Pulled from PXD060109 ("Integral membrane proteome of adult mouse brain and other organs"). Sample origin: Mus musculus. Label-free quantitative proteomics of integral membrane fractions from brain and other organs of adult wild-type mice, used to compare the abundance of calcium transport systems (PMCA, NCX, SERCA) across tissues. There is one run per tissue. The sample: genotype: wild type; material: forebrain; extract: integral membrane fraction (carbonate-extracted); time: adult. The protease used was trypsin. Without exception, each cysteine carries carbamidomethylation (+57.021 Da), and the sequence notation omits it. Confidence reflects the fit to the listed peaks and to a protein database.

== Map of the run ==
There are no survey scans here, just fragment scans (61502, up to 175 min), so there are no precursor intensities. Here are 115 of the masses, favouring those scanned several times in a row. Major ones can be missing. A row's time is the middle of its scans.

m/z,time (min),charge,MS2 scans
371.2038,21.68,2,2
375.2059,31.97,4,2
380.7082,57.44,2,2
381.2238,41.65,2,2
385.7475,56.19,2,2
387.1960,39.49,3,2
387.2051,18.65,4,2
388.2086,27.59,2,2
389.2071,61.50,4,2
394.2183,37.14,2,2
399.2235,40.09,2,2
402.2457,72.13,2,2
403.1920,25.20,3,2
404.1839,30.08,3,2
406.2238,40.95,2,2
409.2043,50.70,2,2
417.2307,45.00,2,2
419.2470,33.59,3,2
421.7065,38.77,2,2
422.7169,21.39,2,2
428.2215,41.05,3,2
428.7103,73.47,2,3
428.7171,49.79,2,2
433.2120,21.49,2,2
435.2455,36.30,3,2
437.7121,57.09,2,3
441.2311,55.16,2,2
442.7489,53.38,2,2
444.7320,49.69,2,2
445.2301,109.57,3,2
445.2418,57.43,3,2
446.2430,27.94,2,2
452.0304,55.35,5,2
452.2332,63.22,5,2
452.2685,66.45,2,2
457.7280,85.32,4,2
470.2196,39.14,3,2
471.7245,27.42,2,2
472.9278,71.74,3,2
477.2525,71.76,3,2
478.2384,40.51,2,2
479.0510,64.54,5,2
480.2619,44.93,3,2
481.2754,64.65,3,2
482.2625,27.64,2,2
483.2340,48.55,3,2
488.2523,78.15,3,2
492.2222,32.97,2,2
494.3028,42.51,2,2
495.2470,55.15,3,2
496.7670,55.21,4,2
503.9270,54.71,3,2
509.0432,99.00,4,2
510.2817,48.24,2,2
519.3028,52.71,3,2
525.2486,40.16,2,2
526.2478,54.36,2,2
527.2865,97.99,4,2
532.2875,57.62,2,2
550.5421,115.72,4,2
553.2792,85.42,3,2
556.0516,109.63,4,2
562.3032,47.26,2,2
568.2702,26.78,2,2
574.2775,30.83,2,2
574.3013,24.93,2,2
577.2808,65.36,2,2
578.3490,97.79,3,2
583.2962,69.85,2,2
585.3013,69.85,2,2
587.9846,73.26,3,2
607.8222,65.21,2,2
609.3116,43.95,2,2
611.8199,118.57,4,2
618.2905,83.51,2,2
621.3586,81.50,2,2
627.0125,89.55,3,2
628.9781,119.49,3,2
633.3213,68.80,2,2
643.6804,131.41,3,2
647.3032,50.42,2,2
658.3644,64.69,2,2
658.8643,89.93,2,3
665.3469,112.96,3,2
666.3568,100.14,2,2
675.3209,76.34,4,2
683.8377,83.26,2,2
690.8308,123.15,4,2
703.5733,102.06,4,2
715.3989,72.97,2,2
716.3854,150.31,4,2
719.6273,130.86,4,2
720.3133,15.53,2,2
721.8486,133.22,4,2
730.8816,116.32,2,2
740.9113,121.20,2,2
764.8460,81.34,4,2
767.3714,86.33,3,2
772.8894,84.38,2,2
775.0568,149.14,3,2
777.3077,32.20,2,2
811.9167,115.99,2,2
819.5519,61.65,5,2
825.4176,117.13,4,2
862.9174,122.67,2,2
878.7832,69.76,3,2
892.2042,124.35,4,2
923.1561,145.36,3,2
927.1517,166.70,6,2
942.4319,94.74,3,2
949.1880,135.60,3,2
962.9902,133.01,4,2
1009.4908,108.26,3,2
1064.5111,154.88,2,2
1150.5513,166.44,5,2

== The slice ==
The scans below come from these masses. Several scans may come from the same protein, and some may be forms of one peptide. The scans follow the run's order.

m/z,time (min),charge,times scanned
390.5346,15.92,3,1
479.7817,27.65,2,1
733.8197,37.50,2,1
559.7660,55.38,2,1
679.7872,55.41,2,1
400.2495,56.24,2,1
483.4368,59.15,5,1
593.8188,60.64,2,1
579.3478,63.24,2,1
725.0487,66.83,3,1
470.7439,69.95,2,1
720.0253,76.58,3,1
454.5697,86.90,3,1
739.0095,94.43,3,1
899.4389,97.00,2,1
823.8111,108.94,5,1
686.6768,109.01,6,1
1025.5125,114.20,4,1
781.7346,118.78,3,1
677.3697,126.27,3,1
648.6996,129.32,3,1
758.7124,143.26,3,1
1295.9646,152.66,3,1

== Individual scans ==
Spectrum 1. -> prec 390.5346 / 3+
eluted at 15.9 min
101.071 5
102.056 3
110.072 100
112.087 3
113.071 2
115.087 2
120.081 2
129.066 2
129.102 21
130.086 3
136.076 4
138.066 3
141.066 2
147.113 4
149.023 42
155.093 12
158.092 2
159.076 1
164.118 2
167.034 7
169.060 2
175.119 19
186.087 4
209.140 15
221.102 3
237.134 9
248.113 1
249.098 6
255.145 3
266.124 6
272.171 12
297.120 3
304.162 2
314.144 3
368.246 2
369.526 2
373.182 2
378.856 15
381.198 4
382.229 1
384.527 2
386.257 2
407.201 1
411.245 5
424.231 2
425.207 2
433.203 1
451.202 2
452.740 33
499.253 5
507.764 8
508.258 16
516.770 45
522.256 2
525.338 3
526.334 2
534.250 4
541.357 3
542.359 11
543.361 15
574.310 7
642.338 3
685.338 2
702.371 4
Possible identities:
1. HQGQQYRPR (prob. 99%)
Protein: Regulator of G-protein signaling 9 (Rgs9, O54828)
Fragment assignments: y1 (175.12), y2 (272.17), y6²⁺ (424.23), y7²⁺ (452.74), y8²⁺ (516.77), b2 (266.12), b4 (451.20), y1-NH3 (158.09), y2-NH3 (255.15), y3-NH3 (411.25), y4-NH3 (574.31), y5-NH3 (702.37), y8-NH3²⁺ (508.26), b2-H2O (248.11), b2-NH3 (249.10), parent-H2O³⁺ (384.53), int QG (186.09), int QGQ (314.14), immonium Q (101.07), immonium H (110.07), immonium R-NH3 (112.09), immonium Y (136.08)

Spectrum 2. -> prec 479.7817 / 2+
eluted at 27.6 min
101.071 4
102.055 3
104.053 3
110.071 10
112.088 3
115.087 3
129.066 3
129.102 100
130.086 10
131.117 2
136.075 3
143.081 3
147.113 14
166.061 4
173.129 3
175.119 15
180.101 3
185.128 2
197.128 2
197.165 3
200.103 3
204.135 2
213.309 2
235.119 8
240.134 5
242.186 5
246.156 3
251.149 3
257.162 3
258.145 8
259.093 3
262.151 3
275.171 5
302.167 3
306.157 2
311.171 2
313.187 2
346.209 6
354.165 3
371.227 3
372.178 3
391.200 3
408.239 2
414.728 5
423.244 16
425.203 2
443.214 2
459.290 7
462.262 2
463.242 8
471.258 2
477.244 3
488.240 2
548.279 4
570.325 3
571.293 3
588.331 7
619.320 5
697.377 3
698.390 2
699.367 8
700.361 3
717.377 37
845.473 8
Possible identities:
1. LKEELAQK (prob. 99%)
Protein: Coronin-2B (Coro2b, Q8BH44)
Fragment assignments: y1 (147.11), y2 (275.17), y3 (346.21), y4 (459.29), y5 (588.33), y6 (717.38), y7 (845.47), y7²⁺ (423.24), b2 (242.19), b3 (371.23), y1-H2O (129.10), y1-NH3 (130.09), y2-H2O (257.16), y2-NH3 (258.15), y5-H2O (570.33), y6-H2O (699.37), y7-NH3²⁺ (414.73), int LAQ (313.19), int EEL-H2O (354.17), int EEL (372.18), int EELA (443.21), immonium Q (101.07), immonium E (102.06)

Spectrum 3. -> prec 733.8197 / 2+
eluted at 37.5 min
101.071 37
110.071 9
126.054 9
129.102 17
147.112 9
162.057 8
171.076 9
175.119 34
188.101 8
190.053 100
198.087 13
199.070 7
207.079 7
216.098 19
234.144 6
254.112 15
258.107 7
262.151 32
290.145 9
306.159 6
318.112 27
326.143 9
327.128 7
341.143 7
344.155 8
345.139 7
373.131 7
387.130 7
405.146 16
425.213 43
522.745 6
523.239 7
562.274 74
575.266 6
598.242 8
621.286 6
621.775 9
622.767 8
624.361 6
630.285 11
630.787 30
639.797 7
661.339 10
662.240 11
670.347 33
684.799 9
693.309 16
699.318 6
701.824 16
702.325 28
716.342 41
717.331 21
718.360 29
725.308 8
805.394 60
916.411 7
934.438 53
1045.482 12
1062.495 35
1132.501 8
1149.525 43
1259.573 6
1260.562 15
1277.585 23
Possible identities:
1. (ac)-M(ox)QSQESGVHYSR (prob. 99%)
Protein: Small integral membrane protein 1 (Smim1, P0C8K7)
Fragment assignments: y1 (175.12), y2 (262.15), y3 (425.21), y4 (562.27), y5 (661.34), y6 (718.36), y7 (805.39), y8 (934.44), y9 (1062.50), y10 (1149.53), y10²⁺ (575.27), y11 (1277.59), b1 (190.05), b2 (318.11), b3 (405.15), b5 (662.24), y9-H2O²⁺ (522.75), y9-NH3²⁺ (523.24), y10-NH3 (1132.50), y11-H2O (1259.57), y11-NH3 (1260.56), y11-H2O²⁺ (630.29), y11-NH3²⁺ (630.79), b2-CH4SO (254.11), b3-CH4SO (341.14), b3-H2O (387.13), b5-CH4SO (598.24), a1 (162.06), parent-CH4SO²⁺ (701.82), parent-NH3²⁺ (725.31), int QS-CO (188.10), int QS-H2O (198.09), int QS (216.10), int QE (258.11), int QSQ-H2O (326.14), int SQE-H2O (327.13), int QSQ (344.16), int SQE (345.14), immonium Q (101.07), immonium H (110.07)

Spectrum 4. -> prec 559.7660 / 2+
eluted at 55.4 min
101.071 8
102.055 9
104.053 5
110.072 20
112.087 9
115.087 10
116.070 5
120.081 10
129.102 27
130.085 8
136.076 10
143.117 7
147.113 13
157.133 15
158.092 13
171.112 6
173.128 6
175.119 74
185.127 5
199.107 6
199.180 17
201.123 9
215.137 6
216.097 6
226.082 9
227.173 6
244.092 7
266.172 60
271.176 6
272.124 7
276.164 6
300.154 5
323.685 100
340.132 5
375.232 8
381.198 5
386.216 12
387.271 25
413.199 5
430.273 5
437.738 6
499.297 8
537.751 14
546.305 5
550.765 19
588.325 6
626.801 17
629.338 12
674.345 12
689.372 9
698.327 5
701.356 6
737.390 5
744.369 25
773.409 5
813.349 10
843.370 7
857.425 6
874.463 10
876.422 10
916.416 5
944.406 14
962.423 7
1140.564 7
Possible identities:
1. NQAMADALER (prob. 25%)
Protein: Phospholipid-transporting ATPase ABCA1 (Abca1, P41233), if the peptide is right
Fragment assignments: y1 (175.12), y6 (674.35), y8 (876.42), b9 (944.41), y1-NH3 (158.09), b2-NH3 (226.08), a9 (916.42), parent-H2O²⁺ (550.77), immonium Q (101.07), immonium E (102.06), immonium M (104.05), immonium R-NH3 (112.09)

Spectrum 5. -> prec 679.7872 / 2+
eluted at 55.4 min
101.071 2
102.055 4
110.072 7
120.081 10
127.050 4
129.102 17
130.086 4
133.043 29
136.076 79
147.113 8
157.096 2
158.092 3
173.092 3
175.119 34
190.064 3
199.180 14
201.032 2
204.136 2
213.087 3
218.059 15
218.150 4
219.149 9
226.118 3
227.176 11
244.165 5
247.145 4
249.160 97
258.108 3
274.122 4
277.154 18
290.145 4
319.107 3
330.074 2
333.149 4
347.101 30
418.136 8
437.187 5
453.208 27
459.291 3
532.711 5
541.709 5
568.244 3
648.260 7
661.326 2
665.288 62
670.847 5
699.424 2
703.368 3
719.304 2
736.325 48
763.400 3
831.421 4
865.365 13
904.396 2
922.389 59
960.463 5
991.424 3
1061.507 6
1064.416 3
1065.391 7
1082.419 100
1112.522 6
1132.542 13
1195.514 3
Possible identities:
1. YICGEAPDYDR (prob. 99%)
Protein: Glutathione S-transferase Mu 5 (Gstm5, P48774)
Fragment assignments: y1 (175.12), y2 (290.15), y3 (453.21), y5 (665.29), y5²⁺ (333.15), y6 (736.33), y7 (865.37), y8 (922.39), y9 (1082.42), y9²⁺ (541.71), y10 (1195.51), b2 (277.15), b3 (437.19), y1-NH3 (158.09), y5-NH3 (648.26), y6-NH3 (719.30), y9-H2O (1064.42), y9-NH3 (1065.39), y9-H2O²⁺ (532.71), a2 (249.16), int CG-CO (190.06), int PD (213.09), int CG (218.06), int GEA (258.11), int IC (274.12), int CGE (347.10), int CGEA (418.14), immonium E (102.06), immonium C(cam) (133.04), immonium Y (136.08)
Apparently also in the isolation window: LLATEQEDAAVAK (2+), giving y1 (147.11), y2 (218.15), b2 (227.18), y5 (459.29), y8 (831.42), y9 (960.46), y10 (1061.51), y11 (1132.54)

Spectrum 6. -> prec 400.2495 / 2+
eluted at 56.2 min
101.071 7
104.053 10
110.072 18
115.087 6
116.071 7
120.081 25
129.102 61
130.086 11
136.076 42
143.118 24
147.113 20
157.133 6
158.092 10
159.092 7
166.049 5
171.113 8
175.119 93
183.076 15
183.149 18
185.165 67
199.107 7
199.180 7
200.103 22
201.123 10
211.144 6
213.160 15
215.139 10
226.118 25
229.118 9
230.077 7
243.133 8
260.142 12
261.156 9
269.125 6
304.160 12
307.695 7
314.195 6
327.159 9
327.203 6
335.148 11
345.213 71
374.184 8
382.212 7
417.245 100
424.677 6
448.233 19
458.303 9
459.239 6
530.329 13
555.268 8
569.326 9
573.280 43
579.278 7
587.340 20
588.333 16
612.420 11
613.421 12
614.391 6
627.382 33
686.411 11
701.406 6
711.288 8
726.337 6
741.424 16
Possible identities:
1. LVEIPTK (prob. 99%)
Protein: Regulator of G-protein signaling 9 (Rgs9, O54828)
Fragment assignments: y1 (147.11), y3 (345.21), y5 (587.34), y6 (686.41), b2 (213.16), y1-H2O (129.10), y1-NH3 (130.09), y3-H2O (327.20), y5-H2O (569.33), a2 (185.17)
Apparently also in the isolation window: AQMKNPILER (3+), giving y1 (175.12), b2 (200.10), y2 (304.16), y3 (417.25), b4 (459.24), y4 (530.33), b5 (573.28), y5 (627.38), y6 (741.42)

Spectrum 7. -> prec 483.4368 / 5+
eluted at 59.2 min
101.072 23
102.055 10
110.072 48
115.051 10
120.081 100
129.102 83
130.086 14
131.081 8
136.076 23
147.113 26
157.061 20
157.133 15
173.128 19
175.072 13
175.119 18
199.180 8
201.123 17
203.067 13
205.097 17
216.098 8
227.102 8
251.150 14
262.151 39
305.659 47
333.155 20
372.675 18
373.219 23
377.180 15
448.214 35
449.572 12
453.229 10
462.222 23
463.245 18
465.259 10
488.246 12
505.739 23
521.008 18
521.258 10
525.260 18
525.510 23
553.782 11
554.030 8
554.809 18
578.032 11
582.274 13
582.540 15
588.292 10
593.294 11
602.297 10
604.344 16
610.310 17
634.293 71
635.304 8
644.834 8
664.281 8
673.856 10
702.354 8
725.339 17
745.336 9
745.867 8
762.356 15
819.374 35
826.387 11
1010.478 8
Possible identities:
1. SDLHEVKQEHSISPTDFCRK (prob. 90%)
Protein: Mitochondrial Rho GTPase 1 (Rhot1, Q8BG51)
Fragment assignments: y1 (147.11), y3 (463.25), y4 (610.31), y4²⁺ (305.66), y5 (725.34), y6 (826.39), y7²⁺ (462.22), y8 (1010.48), y8²⁺ (505.74), b2 (203.07), b10²⁺ (602.30), b12²⁺ (702.35), b13²⁺ (745.87), y1-H2O (129.10), y1-NH3 (130.09), y4-NH3 (593.29), a2 (175.07), immonium Q (101.07), immonium E (102.06), immonium H (110.07), immonium F (120.08)
Apparently also in the isolation window: FGQWADSR (2+), giving y1 (175.12), b2 (205.10), y2 (262.15), b3 (333.16), y3 (377.18), y4 (448.21), y5 (634.29), y6 (762.36), y7 (819.37)

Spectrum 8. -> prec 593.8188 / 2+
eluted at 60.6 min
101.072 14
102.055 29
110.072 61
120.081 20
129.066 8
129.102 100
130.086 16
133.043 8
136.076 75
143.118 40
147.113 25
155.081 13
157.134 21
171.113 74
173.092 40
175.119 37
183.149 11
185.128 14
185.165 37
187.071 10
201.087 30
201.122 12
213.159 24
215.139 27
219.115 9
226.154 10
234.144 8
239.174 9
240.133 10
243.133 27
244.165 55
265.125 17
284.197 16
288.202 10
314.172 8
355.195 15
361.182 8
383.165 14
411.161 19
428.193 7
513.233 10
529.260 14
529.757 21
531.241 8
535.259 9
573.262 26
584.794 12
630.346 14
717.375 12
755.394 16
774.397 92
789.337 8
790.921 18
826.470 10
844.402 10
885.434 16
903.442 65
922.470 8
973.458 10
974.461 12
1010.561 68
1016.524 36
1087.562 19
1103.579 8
Possible identities:
1. VALEGSSGLEPK (prob. 99%)
Protein: Regulator of G-protein signaling 9 (Rgs9, O54828)
Fragment assignments: y1 (147.11), y2 (244.17), y6 (630.35), y7 (717.38), y8 (774.40), y9 (903.44), y10 (1016.52), y11 (1087.56), b2 (171.11), b3 (284.20), y1-H2O (129.10), y1-NH3 (130.09), y2-H2O (226.15), y3-H2O (355.20), y9-H2O (885.43), a2 (143.12), int ALE (314.17), immonium E (102.06)

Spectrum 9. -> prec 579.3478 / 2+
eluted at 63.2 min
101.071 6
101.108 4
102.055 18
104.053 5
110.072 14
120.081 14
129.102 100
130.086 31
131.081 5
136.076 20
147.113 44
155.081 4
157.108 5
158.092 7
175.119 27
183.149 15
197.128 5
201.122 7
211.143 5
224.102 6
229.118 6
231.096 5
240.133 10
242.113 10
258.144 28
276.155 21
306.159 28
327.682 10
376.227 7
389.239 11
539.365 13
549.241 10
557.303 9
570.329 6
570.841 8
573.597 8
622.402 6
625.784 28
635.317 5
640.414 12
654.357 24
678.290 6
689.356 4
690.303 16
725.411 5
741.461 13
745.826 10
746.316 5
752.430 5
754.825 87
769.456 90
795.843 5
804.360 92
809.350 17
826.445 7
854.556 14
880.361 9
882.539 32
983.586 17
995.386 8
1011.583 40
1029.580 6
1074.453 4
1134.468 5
Possible identities:
1. RLIGVTEIEK (prob. 99%)
Protein: 1-acyl-sn-glycerol-3-phosphate acyltransferase gamma (Agpat3, Q9D517)
Fragment assignments: y1 (147.11), y2 (276.16), y3 (389.24), b5 (539.37), b6 (640.41), b7 (769.46), b8 (882.54), b9 (1011.58), y1-H2O (129.10), y1-NH3 (130.09), y2-H2O (258.14), b6-H2O (622.40), b7-NH3 (752.43), b7-H2O²⁺ (376.23), a7 (741.46), a9 (983.59), immonium K (101.11), immonium E (102.06)

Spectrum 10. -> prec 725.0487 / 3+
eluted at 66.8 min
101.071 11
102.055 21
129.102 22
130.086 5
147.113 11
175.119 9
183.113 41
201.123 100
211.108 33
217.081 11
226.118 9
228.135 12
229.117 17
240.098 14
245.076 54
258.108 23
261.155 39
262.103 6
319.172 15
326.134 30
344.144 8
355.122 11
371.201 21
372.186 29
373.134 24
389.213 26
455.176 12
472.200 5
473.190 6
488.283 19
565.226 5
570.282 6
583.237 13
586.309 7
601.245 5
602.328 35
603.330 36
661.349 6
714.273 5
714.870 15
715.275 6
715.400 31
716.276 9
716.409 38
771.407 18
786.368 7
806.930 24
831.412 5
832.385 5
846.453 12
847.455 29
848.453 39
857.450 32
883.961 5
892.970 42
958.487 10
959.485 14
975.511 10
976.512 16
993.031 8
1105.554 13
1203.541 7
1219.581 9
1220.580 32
Possible identities:
1. TSSIATALNTSGAGGSRPAQAVR (prob. 90%)
Protein: Misshapen-like kinase 1 (Mink1, Q9JM52)
Fragment assignments: y1 (175.12), y15²⁺ (714.87), y16²⁺ (771.41), y17²⁺ (806.93), y18²⁺ (857.45), y19²⁺ (892.97), y21²⁺ (993.03), y18-H2O²⁺ (848.45), y19-H2O²⁺ (883.96), b3-H2O (258.11), immonium Q (101.07)
Apparently also in the isolation window: EVDEQMLNVQNK (2+), giving y1 (147.11), b2 (229.12), y2 (261.16), b3 (344.14), y3 (389.21), b4 (473.19), y4 (488.28), b5 (601.25), y5 (602.33), y7 (846.45)

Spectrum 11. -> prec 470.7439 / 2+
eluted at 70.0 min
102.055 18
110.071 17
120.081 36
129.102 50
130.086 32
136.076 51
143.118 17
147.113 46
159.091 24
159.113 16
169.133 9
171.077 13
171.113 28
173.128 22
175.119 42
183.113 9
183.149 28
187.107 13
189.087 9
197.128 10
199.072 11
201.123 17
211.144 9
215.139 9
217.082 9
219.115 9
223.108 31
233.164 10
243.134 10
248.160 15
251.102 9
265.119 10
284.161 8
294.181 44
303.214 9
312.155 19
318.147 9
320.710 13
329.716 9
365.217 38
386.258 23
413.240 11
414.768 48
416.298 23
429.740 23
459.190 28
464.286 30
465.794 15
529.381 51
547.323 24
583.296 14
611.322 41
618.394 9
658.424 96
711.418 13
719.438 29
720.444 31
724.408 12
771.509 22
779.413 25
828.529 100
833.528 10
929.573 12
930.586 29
Possible identities:
1. ESIM(ox)VAFK (prob. 99%)
Protein: Aquaporin-4 (Aqp4, P55088)
Fragment assignments: y1 (147.11), y2 (294.18), y3 (365.22), y4 (464.29), y5 (611.32), y6 (724.41), b2 (217.08), y1-H2O (129.10), y1-NH3 (130.09), y5-CH4SO (547.32), b2-H2O (199.07), b3-H2O (312.16), b4-H2O (459.19), a1 (102.06), a2 (189.09), int M(ox)VA (318.15), immonium F (120.08)

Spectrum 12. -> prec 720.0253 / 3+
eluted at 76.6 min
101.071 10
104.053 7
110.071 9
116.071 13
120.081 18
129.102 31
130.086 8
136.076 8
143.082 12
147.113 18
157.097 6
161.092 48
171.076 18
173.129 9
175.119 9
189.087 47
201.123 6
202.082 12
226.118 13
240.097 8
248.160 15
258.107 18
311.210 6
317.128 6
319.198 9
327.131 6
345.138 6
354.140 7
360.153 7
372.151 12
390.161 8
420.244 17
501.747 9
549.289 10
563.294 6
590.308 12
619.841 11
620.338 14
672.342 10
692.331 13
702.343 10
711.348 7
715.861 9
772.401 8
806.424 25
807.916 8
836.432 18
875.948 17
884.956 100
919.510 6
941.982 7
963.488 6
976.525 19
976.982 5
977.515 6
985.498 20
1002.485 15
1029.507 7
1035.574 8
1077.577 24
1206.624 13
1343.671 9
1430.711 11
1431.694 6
Possible identities:
1. TSSNPGALSHETGLSGLETATK (prob. 99%)
Protein: Oxidation resistance protein 1 (Oxr1, Q4KMM3)
Fragment assignments: y1 (147.11), y2 (248.16), y3 (319.20), y4 (420.24), y5 (549.29), y8 (806.42), y9 (919.51), y10 (976.53), y11 (1077.58), y12 (1206.62), y13 (1343.67), y13²⁺ (672.34), y14 (1430.71), y14²⁺ (715.86), y15²⁺ (772.40), y16²⁺ (807.92), y17²⁺ (836.43), y18²⁺ (884.96), y19²⁺ (941.98), y20²⁺ (985.50), b2 (189.09), b4 (390.16), y1-H2O (129.10), y1-NH3 (130.09), y2-NH3²⁺ (116.07), y18-H2O²⁺ (875.95), y20-NH3²⁺ (976.98), b2-H2O (171.08), b3-H2O (258.11), b4-H2O (372.15), a2 (161.09), int LS-CO (173.13), int LS (201.12), int SN (202.08), int PGA (226.12), int SHE (354.14), int PGALSH (563.29), immonium H (110.07)

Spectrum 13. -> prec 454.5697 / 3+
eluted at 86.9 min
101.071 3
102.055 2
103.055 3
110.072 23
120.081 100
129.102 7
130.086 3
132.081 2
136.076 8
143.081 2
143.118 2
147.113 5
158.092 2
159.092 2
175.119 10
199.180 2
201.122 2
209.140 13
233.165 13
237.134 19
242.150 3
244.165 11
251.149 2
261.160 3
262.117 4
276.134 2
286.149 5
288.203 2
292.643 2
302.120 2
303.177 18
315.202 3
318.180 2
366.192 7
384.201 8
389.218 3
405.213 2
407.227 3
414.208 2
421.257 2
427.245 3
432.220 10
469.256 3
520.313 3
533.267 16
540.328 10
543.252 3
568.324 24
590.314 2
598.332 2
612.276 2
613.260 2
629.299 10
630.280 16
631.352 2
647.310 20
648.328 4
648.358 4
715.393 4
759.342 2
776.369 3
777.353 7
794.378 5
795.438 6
Possible identities:
1. HVFAIFNTEQR (prob. 50%)
2. HVFALFNTEQR (prob. 50%)
The I/L forms fit the peaks equally well.
Protein: Dynamin-3 (Dnm3, Q8BZ98) (or a close relative)
Fragment assignments (top candidate): y1 (175.12), y2 (303.18), y3 (432.22), y4 (533.27), y5 (647.31), y6 (794.38), b2 (237.13), b3 (384.20), b5 (568.32), b6 (715.39), y1-NH3 (158.09), y2-NH3 (286.15), y3-H2O (414.21), y5-H2O (629.30), y5-NH3 (630.28), y6-H2O (776.37), y6-NH3 (777.35), b3-H2O (366.19), a2 (209.14), a5 (540.33), int IF-CO (233.17), int IF (261.16), int FN (262.12), int VFA (318.18), immonium Q (101.07), immonium E (102.06), immonium H (110.07), immonium F (120.08)

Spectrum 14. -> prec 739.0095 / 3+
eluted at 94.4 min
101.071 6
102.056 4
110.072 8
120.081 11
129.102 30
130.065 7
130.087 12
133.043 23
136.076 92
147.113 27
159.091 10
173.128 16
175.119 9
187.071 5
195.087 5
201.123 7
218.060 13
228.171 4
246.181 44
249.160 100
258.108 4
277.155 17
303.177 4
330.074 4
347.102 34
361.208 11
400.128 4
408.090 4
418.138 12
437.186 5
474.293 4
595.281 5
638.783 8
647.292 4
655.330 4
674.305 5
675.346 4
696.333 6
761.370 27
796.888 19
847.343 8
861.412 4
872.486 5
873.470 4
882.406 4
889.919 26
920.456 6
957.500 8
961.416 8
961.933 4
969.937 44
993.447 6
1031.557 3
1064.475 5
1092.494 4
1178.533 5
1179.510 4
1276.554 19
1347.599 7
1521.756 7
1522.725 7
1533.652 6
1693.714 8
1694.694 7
Relative to scan 5, the neutral mass is about 856.45 Da heavier. Recurring here: that scan's b2 and b3. Shifted by that mass, divided by the ion's charge: scan 5's y1 to 1031.56 (y8 here), y5²⁺ to 761.37 (y12²⁺ here), y9²⁺ to 969.94 (y16²⁺ here).
Possible identities:
1. YICGEAPDYDRSQWLDVK (prob. 99%)
Protein: Glutathione S-transferase Mu 5 (Gstm5, P48774)
Fragment assignments: y1 (147.11), y2 (246.18), y3 (361.21), y4 (474.29), y8 (1031.56), y10²⁺ (655.33), y12²⁺ (761.37), y13²⁺ (796.89), y14²⁺ (861.41), y15²⁺ (889.92), y16²⁺ (969.94), b2 (277.16), b3 (437.19), y1-H2O (129.10), y1-NH3 (130.09), y2-H2O (228.17), y16-NH3²⁺ (961.42), a2 (249.16), int GE (187.07), int CG (218.06), int GEA (258.11), int CGE (347.10), int CGEA (418.14), immonium Q (101.07), immonium E (102.06), immonium C(cam) (133.04), immonium Y (136.08), immonium W (159.09)

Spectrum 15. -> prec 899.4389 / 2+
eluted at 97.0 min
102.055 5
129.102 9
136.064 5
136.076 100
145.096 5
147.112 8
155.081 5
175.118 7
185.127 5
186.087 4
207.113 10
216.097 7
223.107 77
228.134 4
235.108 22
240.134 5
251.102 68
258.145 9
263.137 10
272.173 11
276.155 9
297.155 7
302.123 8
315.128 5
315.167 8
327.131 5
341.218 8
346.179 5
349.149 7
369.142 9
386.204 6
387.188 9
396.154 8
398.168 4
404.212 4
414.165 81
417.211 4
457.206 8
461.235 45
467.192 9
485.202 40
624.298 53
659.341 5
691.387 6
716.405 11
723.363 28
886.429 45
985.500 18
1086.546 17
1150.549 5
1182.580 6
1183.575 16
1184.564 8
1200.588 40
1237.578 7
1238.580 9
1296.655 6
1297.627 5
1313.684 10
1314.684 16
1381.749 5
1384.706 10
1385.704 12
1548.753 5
Possible identities:
1. SYYAINTVYVYGQEK (prob. 99%)
Protein: Mitochondrial Rho GTPase 1 (Rhot1, Q8BG51)
Fragment assignments: y1 (147.11), y2 (276.16), y3 (404.21), y4 (461.24), y5 (624.30), y6 (723.36), y7 (886.43), y8 (985.50), y9 (1086.55), y10 (1200.59), y12 (1384.71), b2 (251.10), b3 (414.17), b4 (485.20), y1-H2O (129.10), y2-H2O (258.15), y3-H2O (386.20), y3-NH3 (387.19), y10-H2O (1182.58), y11-NH3 (1296.66), b3-H2O (396.15), b4-H2O (467.19), a2 (223.11), a4 (457.21), int AI (185.13), int GQ (186.09), int YA-CO (207.11), int NT (216.10), int IN (228.13), int YA (235.11), int VY (263.14), int NTV-H2O (297.16), int GQE (315.13), int NTV (315.17), int YY (327.13), int YGQ (349.15), int YYA (398.17), immonium E (102.06), immonium Y (136.08), y12 iso1 (1385.70)

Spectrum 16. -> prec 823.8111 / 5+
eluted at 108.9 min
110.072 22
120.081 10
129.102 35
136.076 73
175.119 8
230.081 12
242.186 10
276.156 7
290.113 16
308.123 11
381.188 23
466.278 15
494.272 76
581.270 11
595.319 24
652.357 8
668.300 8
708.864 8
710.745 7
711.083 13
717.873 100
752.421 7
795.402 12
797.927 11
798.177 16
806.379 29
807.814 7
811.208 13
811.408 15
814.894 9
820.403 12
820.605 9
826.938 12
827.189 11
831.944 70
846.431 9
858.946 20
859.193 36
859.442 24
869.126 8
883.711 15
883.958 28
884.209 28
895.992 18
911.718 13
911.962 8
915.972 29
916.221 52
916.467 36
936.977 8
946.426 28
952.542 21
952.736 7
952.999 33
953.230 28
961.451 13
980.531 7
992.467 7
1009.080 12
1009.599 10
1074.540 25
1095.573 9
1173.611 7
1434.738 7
Possible identities:
1. GSYM(ox)EVEDNRSQVETEDLILKPGVVHVIDIDRGEEK (prob. 90%)
Protein: Aquaporin-4 (Aqp4, P55088)
Fragment assignments: y2 (276.16), y7 (846.43), y8 (961.45), y9 (1074.54), y10 (1173.61), y15²⁺ (831.94), y16²⁺ (895.99), y17²⁺ (952.54), y18²⁺ (1009.08), y19³⁺ (710.75), b3 (308.12), y1-H2O (129.10), b3-H2O (290.11), parent-NH3⁵⁺ (820.40), immonium H (110.07), immonium Y (136.08), y19³⁺ iso1 (711.08), parent-NH3⁵⁺ iso1 (820.61)

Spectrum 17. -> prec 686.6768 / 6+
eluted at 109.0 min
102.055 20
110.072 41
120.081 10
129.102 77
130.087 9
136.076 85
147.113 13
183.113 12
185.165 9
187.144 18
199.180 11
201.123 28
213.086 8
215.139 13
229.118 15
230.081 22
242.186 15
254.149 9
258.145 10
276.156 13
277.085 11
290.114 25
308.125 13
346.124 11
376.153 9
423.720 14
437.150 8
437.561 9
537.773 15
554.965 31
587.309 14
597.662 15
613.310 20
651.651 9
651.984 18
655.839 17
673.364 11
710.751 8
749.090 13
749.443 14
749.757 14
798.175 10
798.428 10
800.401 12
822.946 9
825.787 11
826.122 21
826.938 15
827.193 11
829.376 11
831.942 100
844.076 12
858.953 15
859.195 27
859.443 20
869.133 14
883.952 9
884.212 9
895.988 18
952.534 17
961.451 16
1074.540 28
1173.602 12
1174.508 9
Same neutral mass as scan 16, in a different charge state and at about the same time. The peaks in common include scan 16's y2, y8, y9, y10, y15²⁺, y16²⁺, y17²⁺ and y19³⁺.
Possible identities:
1. GSYM(ox)EVEDNRSQVETEDLILKPGVVHVIDIDRGEEK (prob. 90%)
Protein: Aquaporin-4 (Aqp4, P55088)
Fragment assignments: y1 (147.11), y2 (276.16), y7²⁺ (423.72), y8 (961.45), y9 (1074.54), y9²⁺ (537.77), y10 (1173.60), y10²⁺ (587.31), y11²⁺ (655.84), y11³⁺ (437.56), y15²⁺ (831.94), y15³⁺ (554.97), y16²⁺ (895.99), y16³⁺ (597.66), y17²⁺ (952.53), y19³⁺ (710.75), y20³⁺ (749.09), y22³⁺ (825.79), b3 (308.13), y1-H2O (129.10), y1-NH3 (130.09), y2-H2O (258.15), y15-H2O²⁺ (822.95), b3-H2O (290.11), b4-H2O (437.15), int EV-CO (201.12), int EV (229.12), int LK (242.19), int PGV (254.15), int M(ox)E (277.09), int TED (346.12), int M(ox)EV (376.15), immonium E (102.06), immonium H (110.07), immonium Y (136.08), y22³⁺ iso1 (826.12)

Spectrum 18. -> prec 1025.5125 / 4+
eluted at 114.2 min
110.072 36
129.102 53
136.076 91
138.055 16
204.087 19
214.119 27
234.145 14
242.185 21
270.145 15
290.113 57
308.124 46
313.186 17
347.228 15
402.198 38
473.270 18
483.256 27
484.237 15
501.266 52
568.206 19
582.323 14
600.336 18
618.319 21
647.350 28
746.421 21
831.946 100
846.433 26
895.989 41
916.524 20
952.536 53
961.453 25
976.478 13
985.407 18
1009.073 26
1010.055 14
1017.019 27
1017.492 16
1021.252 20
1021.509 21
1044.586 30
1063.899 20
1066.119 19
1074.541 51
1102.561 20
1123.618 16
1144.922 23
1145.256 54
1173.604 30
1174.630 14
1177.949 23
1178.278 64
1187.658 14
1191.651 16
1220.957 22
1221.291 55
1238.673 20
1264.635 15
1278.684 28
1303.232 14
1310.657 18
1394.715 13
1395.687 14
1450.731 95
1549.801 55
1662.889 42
Against scan 17, this peptide measures about 16.00 Da lighter. Recurring here: scan 17's b3, y8, y9, y10, y15²⁺, y16²⁺ and y17²⁺.
Possible identities:
1. GSYMEVEDNRSQVETEDLILKPGVVHVIDIDRGEEK (prob. 90%)
Protein: Aquaporin-4 (Aqp4, P55088)
Fragment assignments: y5 (618.32), y7 (846.43), y8 (961.45), y9 (1074.54), y10 (1173.60), y11 (1310.66), y15 (1662.89), y15²⁺ (831.95), y16²⁺ (895.99), y17²⁺ (952.54), y18²⁺ (1009.07), y21²⁺ (1187.66), y30³⁺ (1144.92), y31³⁺ (1177.95), y32³⁺ (1220.96), y33³⁺ (1264.64), b3 (308.12), b5 (568.21), b17²⁺ (985.41), y1-H2O (129.10), b3-H2O (290.11), parent-NH3⁴⁺ (1021.25), int LK (242.19), immonium H (110.07), immonium Y (136.08), parent-NH3⁴⁺ iso1 (1021.51), y30³⁺ iso1 (1145.26), y31³⁺ iso1 (1178.28), y32³⁺ iso1 (1221.29)
Apparently also in the isolation window: TSVNVVGDSFGAGIVYHLSK (2+), giving y2 (234.15), y3 (347.23), b4 (402.20), b5 (501.27), b6 (600.34), y5 (647.35), y6 (746.42), y8 (916.52), y10 (1044.59), y11 (1191.65), y12 (1278.68), y14 (1450.73), y15 (1549.80)

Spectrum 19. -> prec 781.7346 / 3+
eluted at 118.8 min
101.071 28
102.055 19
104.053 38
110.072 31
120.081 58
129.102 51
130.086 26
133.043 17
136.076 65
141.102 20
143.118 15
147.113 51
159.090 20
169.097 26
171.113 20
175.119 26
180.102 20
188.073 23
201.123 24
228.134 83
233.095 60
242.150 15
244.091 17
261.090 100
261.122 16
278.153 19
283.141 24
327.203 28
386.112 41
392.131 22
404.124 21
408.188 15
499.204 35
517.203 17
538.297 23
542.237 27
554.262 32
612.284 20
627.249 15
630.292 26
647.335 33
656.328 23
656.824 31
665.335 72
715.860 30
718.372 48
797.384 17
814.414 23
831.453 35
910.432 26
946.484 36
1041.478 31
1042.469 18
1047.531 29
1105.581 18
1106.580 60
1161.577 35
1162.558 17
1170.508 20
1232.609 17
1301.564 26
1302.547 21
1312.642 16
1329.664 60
Possible identities:
1. ENCLILAVTPANTDLANSDALK (prob. 99%)
Protein: Dynamin-3 (Dnm3, Q8BZ98)
Fragment assignments: y1 (147.11), y6 (647.34), y7 (718.37), y8 (831.45), y9 (946.48), y10 (1047.53), y11 (1161.58), y12 (1232.61), y13 (1329.66), y13²⁺ (665.34), y14²⁺ (715.86), b2 (244.09), b3 (404.12), b4 (517.20), b5 (630.29), b7 (814.41), y1-H2O (129.10), y1-NH3 (130.09), y13-NH3 (1312.64), y13-H2O²⁺ (656.33), y13-NH3²⁺ (656.82), b3-H2O (386.11), b5-H2O (612.28), b7-NH3 (797.38), a1 (102.06), int PAN (283.14), immonium C(cam) (133.04)

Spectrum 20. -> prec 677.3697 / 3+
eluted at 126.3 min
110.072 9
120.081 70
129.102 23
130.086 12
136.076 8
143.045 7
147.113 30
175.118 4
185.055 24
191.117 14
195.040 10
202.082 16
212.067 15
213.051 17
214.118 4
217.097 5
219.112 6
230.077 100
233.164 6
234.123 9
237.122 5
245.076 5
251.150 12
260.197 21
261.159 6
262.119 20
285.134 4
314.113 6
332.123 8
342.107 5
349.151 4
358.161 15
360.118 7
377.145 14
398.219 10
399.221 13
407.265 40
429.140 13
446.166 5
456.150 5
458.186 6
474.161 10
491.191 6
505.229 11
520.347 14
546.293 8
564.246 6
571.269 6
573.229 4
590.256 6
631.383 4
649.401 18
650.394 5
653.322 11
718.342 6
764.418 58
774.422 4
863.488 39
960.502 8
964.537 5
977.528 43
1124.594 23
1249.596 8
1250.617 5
Possible identities:
1. AFTYINLDKVVLGTSNFK (prob. 60%)
Protein: Transferrin receptor protein 1 (Tfrc, Q62351), if the peptide is right
Fragment assignments: y1 (147.11), y6 (653.32), y9 (964.54), b2 (219.11), y1-H2O (129.10), y1-NH3 (130.09), a2 (191.12), immonium F (120.08), immonium Y (136.08)
Apparently also in the isolation window: DNFNVDEIFLK (2+), giving b2 (230.08), y2 (260.20), b3 (377.15), y3 (407.27), b4 (491.19), y4 (520.35), b5 (590.26), y6 (764.42), y7 (863.49), y8 (977.53), y9 (1124.59)

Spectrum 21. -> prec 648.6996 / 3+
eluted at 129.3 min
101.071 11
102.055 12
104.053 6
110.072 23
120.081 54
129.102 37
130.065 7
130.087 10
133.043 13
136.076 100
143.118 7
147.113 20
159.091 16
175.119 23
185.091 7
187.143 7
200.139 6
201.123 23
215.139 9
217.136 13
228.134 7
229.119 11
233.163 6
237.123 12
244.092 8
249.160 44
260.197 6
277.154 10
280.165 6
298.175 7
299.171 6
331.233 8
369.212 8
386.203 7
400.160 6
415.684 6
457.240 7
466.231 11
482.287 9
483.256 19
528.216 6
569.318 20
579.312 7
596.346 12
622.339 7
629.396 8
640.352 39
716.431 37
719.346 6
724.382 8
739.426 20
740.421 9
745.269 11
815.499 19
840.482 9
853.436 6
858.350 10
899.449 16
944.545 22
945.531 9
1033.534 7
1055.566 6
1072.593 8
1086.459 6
Possible identities:
1. LYPSLANIQEVSANIAIK (prob. 99%)
Protein: NAD-dependent malic enzyme, mitochondrial (Me2, Q99KE1)
Fragment assignments: y1 (147.11), y2 (260.20), y3 (331.23), y6 (629.40), y7 (716.43), y8 (815.50), y9 (944.55), y10 (1072.59), b2 (277.15), y1-H2O (129.10), y1-NH3 (130.09), y10-NH3 (1055.57), a2 (249.16), int PSL-H2O (280.17), int PSL (298.18), int LAN (299.17), int PSLA (369.21), int SLAN (386.20), int PSLAN (483.26), immonium Q (101.07), immonium E (102.06), immonium Y (136.08)

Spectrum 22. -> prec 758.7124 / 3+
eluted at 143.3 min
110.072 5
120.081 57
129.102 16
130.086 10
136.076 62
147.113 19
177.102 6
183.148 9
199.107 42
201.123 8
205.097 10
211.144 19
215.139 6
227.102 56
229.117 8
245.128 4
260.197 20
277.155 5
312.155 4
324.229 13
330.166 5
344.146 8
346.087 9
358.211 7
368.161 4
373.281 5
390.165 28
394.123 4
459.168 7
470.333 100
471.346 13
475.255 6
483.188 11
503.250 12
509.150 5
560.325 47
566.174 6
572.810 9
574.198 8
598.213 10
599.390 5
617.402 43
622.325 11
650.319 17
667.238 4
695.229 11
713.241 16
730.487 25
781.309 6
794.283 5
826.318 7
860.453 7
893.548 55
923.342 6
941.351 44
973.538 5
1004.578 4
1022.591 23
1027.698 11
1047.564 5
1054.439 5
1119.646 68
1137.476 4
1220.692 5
Possible identities:
1. FGYDDDLDLTPEYLFPLLK (prob. 99%)
Protein: Mitochondrial Rho GTPase 1 (Rhot1, Q8BG51)
Fragment assignments: y1 (147.11), y2 (260.20), y3 (373.28), y4 (470.33), y5 (617.40), y6 (730.49), y7 (893.55), y8 (1022.59), y9 (1119.65), y9²⁺ (560.33), y10 (1220.69), b2 (205.10), b3 (368.16), b4 (483.19), b5 (598.21), b6 (713.24), b7 (826.32), b8 (941.35), b9 (1054.44), y1-H2O (129.10), y1-NH3 (130.09), y8-H2O (1004.58), b6-H2O (695.23), b8-H2O (923.34), b10-H2O (1137.48), a2 (177.10), int PL-CO (183.15), int TP (199.11), int DL-CO (201.12), int PL (211.14), int LT (215.14), int PE (227.10), int DL (229.12), int FP (245.13), int YL (277.16), int DLT-H2O (312.16), int PLL (324.23), int DLT (330.17), int DDL (344.15), int DDD (346.09), int LFP (358.21), int PEY (390.17), int YDD (394.12), int PEYL (503.25), int YDDD (509.15), int PEYLF (650.32), immonium F (120.08), immonium Y (136.08)

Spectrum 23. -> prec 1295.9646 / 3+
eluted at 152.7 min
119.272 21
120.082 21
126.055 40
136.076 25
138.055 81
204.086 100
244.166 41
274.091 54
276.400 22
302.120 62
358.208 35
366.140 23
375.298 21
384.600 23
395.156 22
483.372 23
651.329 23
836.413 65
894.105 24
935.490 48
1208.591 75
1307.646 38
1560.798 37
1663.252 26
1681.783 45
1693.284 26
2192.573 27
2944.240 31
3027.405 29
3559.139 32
Possible identities:
1. YLLLHDISESEFLTEAETICDVVCLVYDVTNPK (prob. 90%)
Protein: Mitochondrial Rho GTPase 1 (Rhot1, Q8BG51)
Fragment assignments: y2 (244.17), y3 (358.21), y7 (836.41), y8 (935.49), y10 (1208.59), y11 (1307.65), y14 (1681.78), b13 (1560.80), immonium F (120.08), immonium Y (136.08)

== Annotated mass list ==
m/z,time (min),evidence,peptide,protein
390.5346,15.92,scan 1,HQGQQYRPR,Rgs9
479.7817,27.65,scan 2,LKEELAQK,Coro2b
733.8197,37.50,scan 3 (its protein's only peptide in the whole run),(ac)-M(ox)QSQESGVHYSR,Smim1 (rests on one peptide)
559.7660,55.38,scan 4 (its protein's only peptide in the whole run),NQAMADALER (only a guess),"Abca1, if the peptide is right (rests on one peptide)"
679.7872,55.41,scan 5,YICGEAPDYDR,Gstm5
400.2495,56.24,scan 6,LVEIPTK,Rgs9
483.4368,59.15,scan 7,SDLHEVKQEHSISPTDFCRK,Rhot1
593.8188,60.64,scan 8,VALEGSSGLEPK,Rgs9
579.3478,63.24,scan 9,RLIGVTEIEK,Agpat3
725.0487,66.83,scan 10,TSSIATALNTSGAGGSRPAQAVR,Mink1
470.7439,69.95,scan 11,ESIM(ox)VAFK,Aqp4
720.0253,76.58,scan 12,TSSNPGALSHETGLSGLETATK,Oxr1
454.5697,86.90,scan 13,HVFAIFNTEQR (I or L uncertain),Dnm3 (or a close relative)
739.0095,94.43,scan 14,YICGEAPDYDRSQWLDVK,Gstm5
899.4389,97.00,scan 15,SYYAINTVYVYGQEK,Rhot1
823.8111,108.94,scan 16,GSYM(ox)EVEDNRSQVETEDLILKPGVVHVIDIDRGEEK,Aqp4
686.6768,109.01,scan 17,GSYM(ox)EVEDNRSQVETEDLILKPGVVHVIDIDRGEEK,Aqp4
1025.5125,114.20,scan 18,GSYMEVEDNRSQVETEDLILKPGVVHVIDIDRGEEK,Aqp4
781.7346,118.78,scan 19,ENCLILAVTPANTDLANSDALK,Dnm3
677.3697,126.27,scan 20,AFTYINLDKVVLGTSNFK (uncertain),"Tfrc, if the peptide is right"
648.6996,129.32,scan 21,LYPSLANIQEVSANIAIK,Me2
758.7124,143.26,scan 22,FGYDDDLDLTPEYLFPLLK,Rhot1
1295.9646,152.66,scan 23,YLLLHDISESEFLTEAETICDVVCLVYDVTNPK,Rhot1

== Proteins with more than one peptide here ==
- Scans 1, 6 and 8: 3 peptides of Regulator of G-protein signaling 9 (Rgs9, O54828). These scans cover residues 5-13, 284-290 and 525-536 of its 675 residues.
- Scans 5 and 14: 2 peptides of Glutathione S-transferase Mu 5 (Gstm5, P48774). These scans cover residues 36-53 of its 224 residues.
- Scans 7, 15, 22 and 23: 4 peptides of Mitochondrial Rho GTPase 1 (Rhot1, Q8BG51). These scans cover residues 287-305, 468-515 and 542-561 of its 631 residues.
- Scans 11, 16, 17 and 18: 2 peptides of Aquaporin-4 (Aqp4, P55088). These scans cover residues 20-27 and 275-310 of its 323 residues.
- Scans 13 and 19: 2 peptides of Dynamin-3 (Dnm3, Q8BZ98). These scans cover residues 167-188 and 580-590 of its 863 residues. 1 of the peptides could also come from a close relative.